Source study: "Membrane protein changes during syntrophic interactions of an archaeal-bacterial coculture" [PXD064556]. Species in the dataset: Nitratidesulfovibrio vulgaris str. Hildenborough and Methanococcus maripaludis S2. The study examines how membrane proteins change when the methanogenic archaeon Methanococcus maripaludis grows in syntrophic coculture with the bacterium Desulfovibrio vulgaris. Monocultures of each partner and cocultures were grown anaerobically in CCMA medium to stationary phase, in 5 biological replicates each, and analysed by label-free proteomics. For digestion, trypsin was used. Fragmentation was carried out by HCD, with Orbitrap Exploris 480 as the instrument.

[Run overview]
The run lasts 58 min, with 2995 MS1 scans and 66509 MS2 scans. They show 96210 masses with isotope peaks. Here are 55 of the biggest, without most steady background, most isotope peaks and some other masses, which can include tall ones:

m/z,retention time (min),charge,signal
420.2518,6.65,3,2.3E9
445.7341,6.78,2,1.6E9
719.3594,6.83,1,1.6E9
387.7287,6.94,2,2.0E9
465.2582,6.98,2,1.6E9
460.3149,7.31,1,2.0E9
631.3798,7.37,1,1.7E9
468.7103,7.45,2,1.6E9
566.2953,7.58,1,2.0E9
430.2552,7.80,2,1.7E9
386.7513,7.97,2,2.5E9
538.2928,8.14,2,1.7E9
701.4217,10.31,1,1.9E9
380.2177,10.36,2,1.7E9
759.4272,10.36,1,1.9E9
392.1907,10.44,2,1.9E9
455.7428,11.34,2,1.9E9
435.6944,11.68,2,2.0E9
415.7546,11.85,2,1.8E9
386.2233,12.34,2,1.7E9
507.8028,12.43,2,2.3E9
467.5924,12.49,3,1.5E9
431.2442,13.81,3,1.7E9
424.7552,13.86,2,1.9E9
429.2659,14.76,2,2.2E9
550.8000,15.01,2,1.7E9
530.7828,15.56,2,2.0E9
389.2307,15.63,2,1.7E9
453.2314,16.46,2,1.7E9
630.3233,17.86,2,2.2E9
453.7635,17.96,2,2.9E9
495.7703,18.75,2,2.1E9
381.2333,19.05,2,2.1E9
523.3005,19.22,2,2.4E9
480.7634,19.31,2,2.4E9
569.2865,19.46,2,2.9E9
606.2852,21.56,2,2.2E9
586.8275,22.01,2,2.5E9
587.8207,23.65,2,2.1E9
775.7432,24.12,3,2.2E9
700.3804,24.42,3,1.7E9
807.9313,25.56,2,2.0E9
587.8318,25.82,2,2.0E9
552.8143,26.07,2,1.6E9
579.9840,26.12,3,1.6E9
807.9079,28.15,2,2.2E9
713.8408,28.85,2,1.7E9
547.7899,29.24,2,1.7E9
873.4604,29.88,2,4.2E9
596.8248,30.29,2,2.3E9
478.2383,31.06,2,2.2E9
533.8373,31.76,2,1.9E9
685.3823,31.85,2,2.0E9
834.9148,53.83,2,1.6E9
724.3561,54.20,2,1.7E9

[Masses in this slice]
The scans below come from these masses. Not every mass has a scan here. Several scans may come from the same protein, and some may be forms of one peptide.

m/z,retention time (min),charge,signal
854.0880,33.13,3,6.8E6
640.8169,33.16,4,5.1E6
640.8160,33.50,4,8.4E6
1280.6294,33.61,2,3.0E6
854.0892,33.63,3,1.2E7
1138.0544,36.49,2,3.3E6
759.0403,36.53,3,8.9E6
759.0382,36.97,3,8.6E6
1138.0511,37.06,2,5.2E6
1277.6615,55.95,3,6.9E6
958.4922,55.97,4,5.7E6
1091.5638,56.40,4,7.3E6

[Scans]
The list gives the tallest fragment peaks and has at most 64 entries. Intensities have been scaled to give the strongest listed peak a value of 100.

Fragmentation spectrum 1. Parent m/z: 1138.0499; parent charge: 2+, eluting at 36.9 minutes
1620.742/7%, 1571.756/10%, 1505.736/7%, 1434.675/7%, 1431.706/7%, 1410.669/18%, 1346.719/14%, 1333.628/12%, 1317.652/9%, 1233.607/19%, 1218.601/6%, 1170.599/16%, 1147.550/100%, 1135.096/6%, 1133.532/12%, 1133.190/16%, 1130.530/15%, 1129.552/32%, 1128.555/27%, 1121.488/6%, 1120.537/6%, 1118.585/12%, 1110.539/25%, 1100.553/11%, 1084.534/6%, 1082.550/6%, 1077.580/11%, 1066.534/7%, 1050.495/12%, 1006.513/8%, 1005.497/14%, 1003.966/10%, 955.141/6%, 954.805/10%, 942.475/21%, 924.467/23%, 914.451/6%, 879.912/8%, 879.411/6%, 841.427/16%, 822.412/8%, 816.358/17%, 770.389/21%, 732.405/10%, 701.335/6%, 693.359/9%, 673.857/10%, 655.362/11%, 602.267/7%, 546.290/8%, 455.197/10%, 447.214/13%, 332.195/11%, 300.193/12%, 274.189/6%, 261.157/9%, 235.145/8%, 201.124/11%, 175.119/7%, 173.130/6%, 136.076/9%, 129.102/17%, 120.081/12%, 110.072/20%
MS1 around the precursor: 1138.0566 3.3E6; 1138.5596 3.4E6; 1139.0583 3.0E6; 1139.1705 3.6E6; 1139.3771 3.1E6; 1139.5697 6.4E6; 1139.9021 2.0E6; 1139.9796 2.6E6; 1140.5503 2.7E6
Labelled peaks:
  110.072 H immonium
  120.081 F immonium
  129.102 y1-H2O
  173.130 a2
  201.124 b2
  261.157 y2
  300.193 b3
  332.195 y3
  447.214 y4
  455.197 int PPME
  546.290 y5
  602.267 int PPMEF
  655.362 b6
  693.359 y6
  701.335 int PPMEFV
  770.389 b7
  822.412 y7
  841.427 b8
  879.411 y15++
  879.912 y15++ 13C
  924.467 b9-H2O
  942.475 b9
  1050.495 y9
  1100.553 a10
  1110.539 b10-H2O
  1128.555 b10
  1129.552 precursor-NH3++
  1130.530 y10-NH3
  1147.550 y10
  1333.628 y11
  1434.675 y12
  1505.736 y13
  1620.742 y14
Best candidate: TVVFAHDATWPPMEFVDANK
Estimated probability: 99%

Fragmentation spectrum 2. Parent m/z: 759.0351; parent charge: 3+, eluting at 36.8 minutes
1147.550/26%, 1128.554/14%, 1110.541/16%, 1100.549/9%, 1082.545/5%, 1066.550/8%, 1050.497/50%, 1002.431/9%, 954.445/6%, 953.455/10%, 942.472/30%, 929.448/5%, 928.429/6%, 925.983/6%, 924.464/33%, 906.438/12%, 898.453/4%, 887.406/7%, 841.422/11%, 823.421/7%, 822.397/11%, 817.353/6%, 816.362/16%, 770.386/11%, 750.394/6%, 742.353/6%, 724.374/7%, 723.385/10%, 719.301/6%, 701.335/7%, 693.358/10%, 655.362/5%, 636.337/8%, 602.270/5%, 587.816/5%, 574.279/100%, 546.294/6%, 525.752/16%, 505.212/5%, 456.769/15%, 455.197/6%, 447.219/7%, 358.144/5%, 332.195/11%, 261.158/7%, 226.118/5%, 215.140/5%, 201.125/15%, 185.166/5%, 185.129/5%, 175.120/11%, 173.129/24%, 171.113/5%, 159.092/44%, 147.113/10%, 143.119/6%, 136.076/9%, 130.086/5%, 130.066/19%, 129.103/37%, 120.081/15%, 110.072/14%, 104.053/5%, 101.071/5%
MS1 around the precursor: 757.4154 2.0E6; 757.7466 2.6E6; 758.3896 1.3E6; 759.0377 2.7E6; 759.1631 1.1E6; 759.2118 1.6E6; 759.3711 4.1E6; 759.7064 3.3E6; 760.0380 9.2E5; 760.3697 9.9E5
The same neutral mass as scan 1, at another charge and at about the same time. Shared peaks include scan 1's y2, y3, y4, y5, y6, y7, y9 and y10.
Labelled peaks:
  104.053 M immonium
  110.072 H immonium
  120.081 F immonium
  129.103 y1-H2O
  130.086 y1-NH3
  147.113 y1
  159.092 W immonium
  173.129 a2
  201.125 b2
  261.158 y2
  332.195 y3
  358.144 int PME
  447.219 y4
  455.197 int PPME
  505.212 int PMEF
  525.752 y9++
  546.294 y5
  574.279 y10++
  602.270 int PPMEF
  655.362 b6
  693.358 y6
  701.335 int PPMEFV
  770.386 b7
  822.397 y7
  823.421 b8-H2O
  841.422 b8
  924.464 b9-H2O
  942.472 b9
  953.455 y8
  1050.497 y9
  1110.541 b10-H2O
  1128.554 b10
  1147.550 y10
Best candidate: TVVFAHDATWPPMEFVDANK
Estimated probability: 99%

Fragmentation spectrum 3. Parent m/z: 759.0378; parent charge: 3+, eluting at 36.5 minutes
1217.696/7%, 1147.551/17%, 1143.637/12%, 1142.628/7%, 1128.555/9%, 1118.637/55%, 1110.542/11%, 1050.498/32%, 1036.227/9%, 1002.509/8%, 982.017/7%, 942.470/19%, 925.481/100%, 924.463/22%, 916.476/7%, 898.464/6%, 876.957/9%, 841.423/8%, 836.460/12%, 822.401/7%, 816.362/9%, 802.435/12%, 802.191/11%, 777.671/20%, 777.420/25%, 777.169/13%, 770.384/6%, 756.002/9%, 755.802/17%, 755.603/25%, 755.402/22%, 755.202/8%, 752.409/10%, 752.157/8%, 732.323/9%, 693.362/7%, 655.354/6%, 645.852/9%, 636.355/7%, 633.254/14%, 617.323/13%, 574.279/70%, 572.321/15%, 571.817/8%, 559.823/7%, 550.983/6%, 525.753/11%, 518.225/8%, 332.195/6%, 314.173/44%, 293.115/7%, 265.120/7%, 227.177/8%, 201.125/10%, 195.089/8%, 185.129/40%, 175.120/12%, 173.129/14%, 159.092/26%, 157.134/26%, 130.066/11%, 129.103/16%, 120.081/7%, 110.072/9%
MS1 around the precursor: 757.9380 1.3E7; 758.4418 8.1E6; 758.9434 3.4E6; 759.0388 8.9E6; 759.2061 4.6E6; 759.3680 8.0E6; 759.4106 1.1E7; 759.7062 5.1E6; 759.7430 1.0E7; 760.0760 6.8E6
The same neutral mass as scan 1, in a different charge state and at about the same time. Recurring here: that scan's b8, b9, b10, y3, y6, y7, y9 and y10.
Labelled peaks:
  110.072 H immonium
  120.081 F immonium
  129.103 y1-H2O
  159.092 W immonium
  173.129 a2
  201.125 b2
  332.195 y3
  525.753 y9++
  574.279 y10++
  655.354 b6
  693.362 y6
  770.384 b7
  822.401 y7
  841.423 b8
  924.463 b9-H2O
  942.470 b9
  1050.498 y9
  1110.542 b10-H2O
  1128.555 b10
  1147.551 y10
Best candidate: TVVFAHDATWPPMEFVDANK
Estimated probability: 99%

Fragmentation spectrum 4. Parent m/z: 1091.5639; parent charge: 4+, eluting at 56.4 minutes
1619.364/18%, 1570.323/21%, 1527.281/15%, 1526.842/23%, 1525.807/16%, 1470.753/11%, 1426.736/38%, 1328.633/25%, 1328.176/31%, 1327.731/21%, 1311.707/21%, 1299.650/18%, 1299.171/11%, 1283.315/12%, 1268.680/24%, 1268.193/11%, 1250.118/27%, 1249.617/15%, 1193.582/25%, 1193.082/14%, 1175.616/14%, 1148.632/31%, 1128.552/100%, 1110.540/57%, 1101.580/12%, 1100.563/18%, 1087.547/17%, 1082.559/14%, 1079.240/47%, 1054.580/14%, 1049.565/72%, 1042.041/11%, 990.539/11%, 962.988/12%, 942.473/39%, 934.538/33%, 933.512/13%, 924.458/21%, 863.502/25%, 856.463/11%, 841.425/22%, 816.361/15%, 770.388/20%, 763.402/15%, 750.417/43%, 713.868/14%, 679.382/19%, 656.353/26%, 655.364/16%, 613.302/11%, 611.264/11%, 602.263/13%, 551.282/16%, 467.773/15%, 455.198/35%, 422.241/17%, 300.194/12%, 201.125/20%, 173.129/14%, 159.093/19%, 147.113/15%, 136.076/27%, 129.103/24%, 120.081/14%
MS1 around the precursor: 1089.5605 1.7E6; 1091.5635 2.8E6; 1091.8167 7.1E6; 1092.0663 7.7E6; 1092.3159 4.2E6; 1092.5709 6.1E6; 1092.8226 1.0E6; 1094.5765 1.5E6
Against scan 3, the neutral mass is about 2088.13 Da heavier. Shared peaks include that scan's b2, b6, b7, b8, b9 and b10.
Labelled peaks:
  120.081 F immonium
  129.103 y1-H2O
  136.076 Y immonium
  147.113 y1
  159.093 W immonium
  173.129 a2
  201.125 b2
  300.194 b3
  422.241 y4
  455.198 int PPME
  467.773 y9++
  551.282 y5
  613.302 b11++
  655.364 b6
  656.353 y12++
  679.382 y6
  713.868 y13++
  750.417 y7
  763.402 y14++
  770.388 b7
  841.425 b8
  863.502 y8
  924.458 b9-H2O
  933.512 y18++
  934.538 y9
  942.473 b9
  1049.565 y10
  1079.240 y30+++
  1100.563 a10
  1110.540 b10-H2O
  1128.552 b10
  1148.632 y11
  1193.082 b21++
  1193.582 b21++ 13C
  1249.617 b22++
  1250.118 b22++ 13C
  1268.193 y24++
  1299.171 b23++
  1311.707 y12
  1426.736 y13
  1525.807 y14
Best candidate: TVVFAHDATWPPMEFVDANKQIVGLAVDYVDAIAKEAGFK
Estimated probability: 99%

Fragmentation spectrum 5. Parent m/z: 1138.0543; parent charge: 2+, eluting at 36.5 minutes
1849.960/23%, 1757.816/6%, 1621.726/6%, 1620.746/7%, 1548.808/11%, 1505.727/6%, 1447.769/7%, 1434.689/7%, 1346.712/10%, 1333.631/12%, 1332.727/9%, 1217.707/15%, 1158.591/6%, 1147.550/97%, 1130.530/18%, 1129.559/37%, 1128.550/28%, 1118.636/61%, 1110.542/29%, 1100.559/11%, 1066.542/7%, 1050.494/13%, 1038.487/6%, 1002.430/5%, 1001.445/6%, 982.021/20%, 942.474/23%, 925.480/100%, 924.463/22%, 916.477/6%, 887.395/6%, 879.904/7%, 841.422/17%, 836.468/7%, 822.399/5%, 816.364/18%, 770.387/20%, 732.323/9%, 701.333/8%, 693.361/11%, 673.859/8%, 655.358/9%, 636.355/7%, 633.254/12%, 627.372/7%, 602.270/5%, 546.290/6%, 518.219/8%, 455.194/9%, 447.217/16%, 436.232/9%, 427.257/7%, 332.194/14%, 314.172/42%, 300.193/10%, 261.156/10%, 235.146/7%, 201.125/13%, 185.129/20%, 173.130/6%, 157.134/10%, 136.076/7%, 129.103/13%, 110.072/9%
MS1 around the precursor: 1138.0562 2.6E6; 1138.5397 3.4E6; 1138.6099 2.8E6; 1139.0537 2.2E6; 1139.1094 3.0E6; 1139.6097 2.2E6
The same neutral mass as scan 3, in a different charge state and at about the same time. The peaks in common include scan 3's b8, b9, b10, y3, y6, y7, y9 and y10.
Labelled peaks:
  110.072 H immonium
  129.103 y1-H2O
  173.130 a2
  201.125 b2
  261.156 y2
  300.193 b3
  332.194 y3
  447.217 y4
  455.194 int PPME
  546.290 y5
  602.270 int PPMEF
  655.358 b6
  693.361 y6
  701.333 int PPMEFV
  770.387 b7
  822.399 y7
  841.422 b8
  924.463 b9-H2O
  942.474 b9
  1050.494 y9
  1100.559 a10
  1110.542 b10-H2O
  1128.550 b10
  1129.559 b10 13C
  1130.530 y10-NH3
  1147.550 y10
  1333.631 y11
  1434.689 y12
  1505.727 y13
  1620.746 y14
  1757.816 y15
Best candidate: TVVFAHDATWPPMEFVDANK
Estimated probability: 99%
Looks chimeric with: ALELPGFTDDVPGKTVTVGFGR [z=2] - b2 185.129, b3 314.172, b4 427.257, y4 436.232, y8 836.468, y11 1118.636, y12 1217.707, y13 1332.727, y14 1447.769, y15 1548.808, y18 1849.960

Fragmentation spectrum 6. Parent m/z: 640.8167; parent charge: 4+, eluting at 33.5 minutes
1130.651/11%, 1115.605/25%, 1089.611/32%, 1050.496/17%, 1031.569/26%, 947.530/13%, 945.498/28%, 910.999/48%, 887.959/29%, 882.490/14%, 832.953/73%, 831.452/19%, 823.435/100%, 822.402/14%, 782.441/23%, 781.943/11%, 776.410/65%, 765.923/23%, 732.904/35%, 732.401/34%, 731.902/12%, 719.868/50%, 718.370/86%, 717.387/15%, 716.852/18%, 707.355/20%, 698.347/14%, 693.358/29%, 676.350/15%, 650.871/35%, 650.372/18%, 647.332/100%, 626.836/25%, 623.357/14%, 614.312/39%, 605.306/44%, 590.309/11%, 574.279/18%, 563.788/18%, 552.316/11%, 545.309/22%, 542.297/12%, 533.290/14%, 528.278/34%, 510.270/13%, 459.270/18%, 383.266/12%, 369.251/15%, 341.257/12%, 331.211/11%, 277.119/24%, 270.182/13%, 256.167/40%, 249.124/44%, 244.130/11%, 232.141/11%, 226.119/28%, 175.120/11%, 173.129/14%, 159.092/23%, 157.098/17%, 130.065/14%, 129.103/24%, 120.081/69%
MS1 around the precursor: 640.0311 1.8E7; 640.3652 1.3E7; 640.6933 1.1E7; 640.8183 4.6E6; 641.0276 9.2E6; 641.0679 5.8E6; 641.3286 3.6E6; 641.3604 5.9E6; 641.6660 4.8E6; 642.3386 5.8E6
Relative to scan 5, the neutral mass is about 285.14 Da heavier. Recurring here: scan 5's y6, y7 and y9.
Labelled peaks:
  120.081 F immonium
  129.103 y1-H2O
  159.092 W immonium
  244.130 y2-NH3
  563.788 b10++
  574.279 y10++
  605.306 b11-H2O++
  614.312 b11++
  693.358 y6
  698.347 b12-H2O++
  707.355 b12++
  732.401 b6
  822.402 y7
  1050.496 y9
Best candidate: ERTVVFAHDATWPPMEFVDANK
Estimated probability: 90%

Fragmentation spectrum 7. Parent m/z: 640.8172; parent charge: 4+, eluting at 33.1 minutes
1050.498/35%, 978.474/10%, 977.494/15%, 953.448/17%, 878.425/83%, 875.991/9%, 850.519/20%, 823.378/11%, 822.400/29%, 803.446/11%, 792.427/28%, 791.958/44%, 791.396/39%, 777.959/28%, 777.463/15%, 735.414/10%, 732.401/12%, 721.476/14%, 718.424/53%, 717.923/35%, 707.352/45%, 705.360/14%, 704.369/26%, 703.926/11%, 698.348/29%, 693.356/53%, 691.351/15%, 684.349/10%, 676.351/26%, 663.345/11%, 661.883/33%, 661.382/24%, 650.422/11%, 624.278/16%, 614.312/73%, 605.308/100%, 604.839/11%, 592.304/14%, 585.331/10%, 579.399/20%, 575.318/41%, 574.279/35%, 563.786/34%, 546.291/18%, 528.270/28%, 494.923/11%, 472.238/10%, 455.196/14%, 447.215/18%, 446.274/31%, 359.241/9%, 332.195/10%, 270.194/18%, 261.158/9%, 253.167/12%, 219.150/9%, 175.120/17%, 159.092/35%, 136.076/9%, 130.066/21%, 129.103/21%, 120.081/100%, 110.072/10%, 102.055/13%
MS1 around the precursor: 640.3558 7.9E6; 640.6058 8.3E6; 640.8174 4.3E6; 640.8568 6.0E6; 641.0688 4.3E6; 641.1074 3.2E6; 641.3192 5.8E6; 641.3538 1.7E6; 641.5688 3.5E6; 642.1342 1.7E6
The same precursor as scan 6 and at about the same time. Recurring here: scan 6's b6, b10++, b11++, b12++, y6, y7, y9 and y10++.
Labelled peaks:
  102.055 a1
  110.072 H immonium
  120.081 F immonium
  129.103 y1-H2O
  159.092 W immonium
  261.158 y2
  332.195 y3
  447.215 y4
  455.196 int PPME
  528.270 b9++
  546.291 y5
  563.786 b10++
  574.279 y10++
  585.331 b5
  605.308 b11-H2O++
  614.312 b11++
  693.356 y6
  698.348 b12-H2O++
  707.352 b12++
  732.401 b6
  803.446 b7
  822.400 y7
  953.448 y8
  1050.498 y9
Best candidate: ERTVVFAHDATWPPMEFVDANK
Estimated probability: 99%

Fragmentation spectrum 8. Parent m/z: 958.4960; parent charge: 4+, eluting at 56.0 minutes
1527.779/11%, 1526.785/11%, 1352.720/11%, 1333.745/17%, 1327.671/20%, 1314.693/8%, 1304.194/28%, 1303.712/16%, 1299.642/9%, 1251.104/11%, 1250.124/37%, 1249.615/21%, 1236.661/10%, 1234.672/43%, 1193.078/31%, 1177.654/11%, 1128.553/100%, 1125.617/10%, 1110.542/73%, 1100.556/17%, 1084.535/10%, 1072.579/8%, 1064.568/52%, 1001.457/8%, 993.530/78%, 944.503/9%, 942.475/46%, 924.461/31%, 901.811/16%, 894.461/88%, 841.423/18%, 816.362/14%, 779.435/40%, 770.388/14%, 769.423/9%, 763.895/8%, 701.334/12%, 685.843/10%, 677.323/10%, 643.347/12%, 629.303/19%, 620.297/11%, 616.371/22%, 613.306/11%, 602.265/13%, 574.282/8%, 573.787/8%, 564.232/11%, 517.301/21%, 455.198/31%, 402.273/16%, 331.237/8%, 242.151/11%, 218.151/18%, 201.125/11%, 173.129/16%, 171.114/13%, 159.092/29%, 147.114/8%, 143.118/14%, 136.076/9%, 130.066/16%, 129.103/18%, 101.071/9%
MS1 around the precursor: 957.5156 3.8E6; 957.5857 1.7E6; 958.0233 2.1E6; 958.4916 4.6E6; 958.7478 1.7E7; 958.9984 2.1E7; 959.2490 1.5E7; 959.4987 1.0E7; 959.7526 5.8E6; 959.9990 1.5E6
Relative to scan 4, the neutral mass is about 532.27 Da lighter. The peaks in common include that scan's b7, b8, b9, b10, b11++, b21++, b22++ and y1. Moved by the same mass: that scan's y7 to 218.151 (y2 here), y8 to 331.237 (y3 here), y9 to 402.273 (y4 here), y10 to 517.301 (y5 here), y11 to 616.371 (y6 here).
Labelled peaks:
  101.071 Q immonium
  129.103 y1-H2O
  136.076 Y immonium
  143.118 int GL-CO
  147.114 y1
  159.092 W immonium
  171.114 int GL
  173.129 a2
  201.125 b2
  218.151 y2
  242.151 int QI
  331.237 y3
  402.273 y4
  455.198 int PPME
  517.301 y5
  602.265 int PPMEF
  613.306 b11++
  616.371 y6
  701.334 int PPMEFV
  770.388 b7
  779.435 y7
  841.423 b8
  894.461 y8
  901.811 y25+++
  924.461 b9-H2O
  942.475 b9
  993.530 y9
  1064.568 y10
  1100.556 a10
  1110.542 b10-H2O
  1128.553 b10
  1177.654 y11
  1193.078 b21++
  1234.672 y12
  1249.615 b22++
  1250.124 b22++ 13C
  1327.671 b24++
  1333.745 y13
  1526.785 b28++
Best candidate: TVVFAHDATWPPMEFVDANKQIVGLAVDYVDAIAK
Estimated probability: 99%

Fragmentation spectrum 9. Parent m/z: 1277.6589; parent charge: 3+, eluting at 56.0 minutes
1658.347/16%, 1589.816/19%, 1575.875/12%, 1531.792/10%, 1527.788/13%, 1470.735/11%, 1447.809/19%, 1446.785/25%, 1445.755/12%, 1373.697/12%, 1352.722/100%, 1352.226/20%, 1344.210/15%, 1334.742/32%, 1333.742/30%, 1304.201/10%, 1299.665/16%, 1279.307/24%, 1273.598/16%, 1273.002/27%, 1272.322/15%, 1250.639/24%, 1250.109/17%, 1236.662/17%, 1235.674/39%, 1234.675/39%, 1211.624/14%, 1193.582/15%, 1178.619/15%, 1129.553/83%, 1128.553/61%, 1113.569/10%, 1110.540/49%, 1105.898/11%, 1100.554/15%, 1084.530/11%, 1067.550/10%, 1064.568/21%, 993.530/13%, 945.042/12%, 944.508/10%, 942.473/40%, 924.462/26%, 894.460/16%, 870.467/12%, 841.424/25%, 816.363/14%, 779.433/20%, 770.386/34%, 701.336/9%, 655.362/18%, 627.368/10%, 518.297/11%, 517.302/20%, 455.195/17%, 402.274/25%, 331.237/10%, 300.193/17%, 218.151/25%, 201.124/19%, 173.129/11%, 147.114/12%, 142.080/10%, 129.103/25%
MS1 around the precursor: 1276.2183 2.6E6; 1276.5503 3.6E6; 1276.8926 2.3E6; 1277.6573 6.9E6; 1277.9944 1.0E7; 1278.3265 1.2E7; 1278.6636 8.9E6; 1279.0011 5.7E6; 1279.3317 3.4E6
The same neutral mass as scan 8, at another charge and at about the same time. Recurring here: scan 8's y4, y5, y7, y8, y9, y10, y12 and y13.
Labelled peaks:
  129.103 y1-H2O
  147.114 y1
  173.129 a2
  201.124 b2
  218.151 y2
  300.193 b3
  331.237 y3
  402.274 y4
  455.195 int PPME
  517.302 y5
  518.297 b5
  627.368 a6
  655.362 b6
  701.336 int PPMEFV
  770.386 b7
  779.433 y7
  841.424 b8
  894.460 y8
  924.462 b9-H2O
  942.473 b9
  993.530 y9
  1064.568 y10
  1100.554 a10
  1110.540 b10-H2O
  1128.553 b10
  1129.553 b10 13C
  1234.675 y12
  1235.674 y12 13C
  1333.742 y13
  1334.742 y13 13C
Best candidate: TVVFAHDATWPPMEFVDANKQIVGLAVDYVDAIAK
Estimated probability: 99%

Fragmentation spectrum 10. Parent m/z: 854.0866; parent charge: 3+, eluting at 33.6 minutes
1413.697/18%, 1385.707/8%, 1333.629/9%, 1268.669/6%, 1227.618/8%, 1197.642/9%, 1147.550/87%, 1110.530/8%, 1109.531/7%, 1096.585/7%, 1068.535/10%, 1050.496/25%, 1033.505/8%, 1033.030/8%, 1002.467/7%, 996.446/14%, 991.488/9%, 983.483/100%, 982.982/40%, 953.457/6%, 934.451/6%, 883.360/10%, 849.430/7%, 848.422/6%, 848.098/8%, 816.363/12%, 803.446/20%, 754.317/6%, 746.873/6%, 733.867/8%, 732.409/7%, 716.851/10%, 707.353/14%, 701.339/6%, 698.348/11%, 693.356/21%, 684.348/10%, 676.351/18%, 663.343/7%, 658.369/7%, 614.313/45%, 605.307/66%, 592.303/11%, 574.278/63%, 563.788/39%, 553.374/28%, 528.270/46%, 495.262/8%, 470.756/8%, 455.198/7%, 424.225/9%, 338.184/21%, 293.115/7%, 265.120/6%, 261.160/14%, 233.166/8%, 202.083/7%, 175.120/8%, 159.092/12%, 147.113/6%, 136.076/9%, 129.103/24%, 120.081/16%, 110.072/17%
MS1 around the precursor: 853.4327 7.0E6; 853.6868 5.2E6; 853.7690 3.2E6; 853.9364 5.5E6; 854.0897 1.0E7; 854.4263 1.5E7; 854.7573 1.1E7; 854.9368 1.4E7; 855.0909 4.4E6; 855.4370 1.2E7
The same neutral mass as scan 6, in a different charge state and at about the same time. The peaks in common include scan 6's b6, b10++, b11++, b12++, y6, y9 and y10++.
Labelled peaks:
  110.072 H immonium
  120.081 F immonium
  129.103 y1-H2O
  147.113 y1
  159.092 W immonium
  261.160 y2
  455.198 int PPME
  470.756 b8++
  528.270 b9++
  563.788 b10++
  574.278 y10++
  605.307 b11-H2O++
  614.313 b11++
  693.356 y6
  698.348 b12-H2O++
  701.339 int PPMEFV
  707.353 b12++
  732.409 b6
  746.873 b13-H2O++
  803.446 b7
  934.451 b16++
  1050.496 y9
  1147.550 y10
  1227.618 b11
  1333.629 y11
  1385.707 a12
  1413.697 b12
Best candidate: ERTVVFAHDATWPPMEFVDANK
Estimated probability: 99%

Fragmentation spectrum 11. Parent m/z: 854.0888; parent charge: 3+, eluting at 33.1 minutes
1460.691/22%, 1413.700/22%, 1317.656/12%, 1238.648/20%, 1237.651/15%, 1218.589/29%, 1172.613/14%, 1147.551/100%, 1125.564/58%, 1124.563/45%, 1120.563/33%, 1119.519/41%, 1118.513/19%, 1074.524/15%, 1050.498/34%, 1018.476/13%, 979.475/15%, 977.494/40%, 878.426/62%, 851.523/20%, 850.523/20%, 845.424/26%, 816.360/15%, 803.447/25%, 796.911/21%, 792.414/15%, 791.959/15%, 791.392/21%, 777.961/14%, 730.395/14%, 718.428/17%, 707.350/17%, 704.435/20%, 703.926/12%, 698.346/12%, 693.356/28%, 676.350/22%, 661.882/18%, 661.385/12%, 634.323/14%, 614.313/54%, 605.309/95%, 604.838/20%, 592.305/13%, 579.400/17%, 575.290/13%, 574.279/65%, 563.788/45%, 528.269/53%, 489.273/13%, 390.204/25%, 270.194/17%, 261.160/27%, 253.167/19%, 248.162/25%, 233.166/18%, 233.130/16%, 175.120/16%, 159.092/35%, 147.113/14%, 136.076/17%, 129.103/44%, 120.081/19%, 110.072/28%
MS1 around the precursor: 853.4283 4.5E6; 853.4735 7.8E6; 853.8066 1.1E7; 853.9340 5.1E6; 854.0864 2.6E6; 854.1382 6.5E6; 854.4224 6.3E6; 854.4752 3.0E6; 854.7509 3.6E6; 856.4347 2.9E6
The same neutral mass as scan 7, at another charge and at about the same time. Recurring here: scan 7's b9++, b10++, b11++, b12++, y2, y6, y9 and y10++.
Labelled peaks:
  110.072 H immonium
  120.081 F immonium
  129.103 y1-H2O
  147.113 y1
  159.092 W immonium
  261.160 y2
  528.269 b9++
  563.788 b10++
  574.279 y10++
  605.309 b11-H2O++
  614.313 b11++
  693.356 y6
  698.346 b12-H2O++
  707.350 b12++
  803.447 b7
  1050.498 y9
  1147.551 y10
  1413.700 b12
Best candidate: ERTVVFAHDATWPPMEFVDANK
Estimated probability: 90%

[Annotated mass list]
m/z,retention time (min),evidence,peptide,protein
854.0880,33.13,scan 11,ERTVVFAHDATWPPMEFVDANK,"Amino acid ABC transporter, periplasmic amino acid-binding protein (Q72CP5)"
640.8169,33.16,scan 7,ERTVVFAHDATWPPMEFVDANK,"Amino acid ABC transporter, periplasmic amino acid-binding protein (Q72CP5)"
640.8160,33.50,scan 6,ERTVVFAHDATWPPMEFVDANK,"Amino acid ABC transporter, periplasmic amino acid-binding protein (Q72CP5)"
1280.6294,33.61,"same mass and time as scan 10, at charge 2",ERTVVFAHDATWPPMEFVDANK,"Amino acid ABC transporter, periplasmic amino acid-binding protein (Q72CP5)"
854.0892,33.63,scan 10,ERTVVFAHDATWPPMEFVDANK,"Amino acid ABC transporter, periplasmic amino acid-binding protein (Q72CP5)"
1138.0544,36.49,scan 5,TVVFAHDATWPPMEFVDANK,"Amino acid ABC transporter, periplasmic amino acid-binding protein (Q72CP5)"
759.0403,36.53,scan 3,TVVFAHDATWPPMEFVDANK,"Amino acid ABC transporter, periplasmic amino acid-binding protein (Q72CP5)"
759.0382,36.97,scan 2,TVVFAHDATWPPMEFVDANK,"Amino acid ABC transporter, periplasmic amino acid-binding protein (Q72CP5)"
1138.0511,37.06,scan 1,TVVFAHDATWPPMEFVDANK,"Amino acid ABC transporter, periplasmic amino acid-binding protein (Q72CP5)"
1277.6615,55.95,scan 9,TVVFAHDATWPPMEFVDANKQIVGLAVDYVDAIAK,"Amino acid ABC transporter, periplasmic amino acid-binding protein (Q72CP5)"
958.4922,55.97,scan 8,TVVFAHDATWPPMEFVDANKQIVGLAVDYVDAIAK,"Amino acid ABC transporter, periplasmic amino acid-binding protein (Q72CP5)"
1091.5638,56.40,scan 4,TVVFAHDATWPPMEFVDANKQIVGLAVDYVDAIAKEAGFK,"Amino acid ABC transporter, periplasmic amino acid-binding protein (Q72CP5)"

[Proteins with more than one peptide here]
- Scans 1, 2, 3, 4, 5, 6, 7, 8, 9, 10 and 11: 4 peptides of Amino acid ABC transporter, periplasmic amino acid-binding protein (DVU_1238, Q72CP5, Nitratidesulfovibrio vulgaris). These scans cover residues 22-63 of its 246 residues.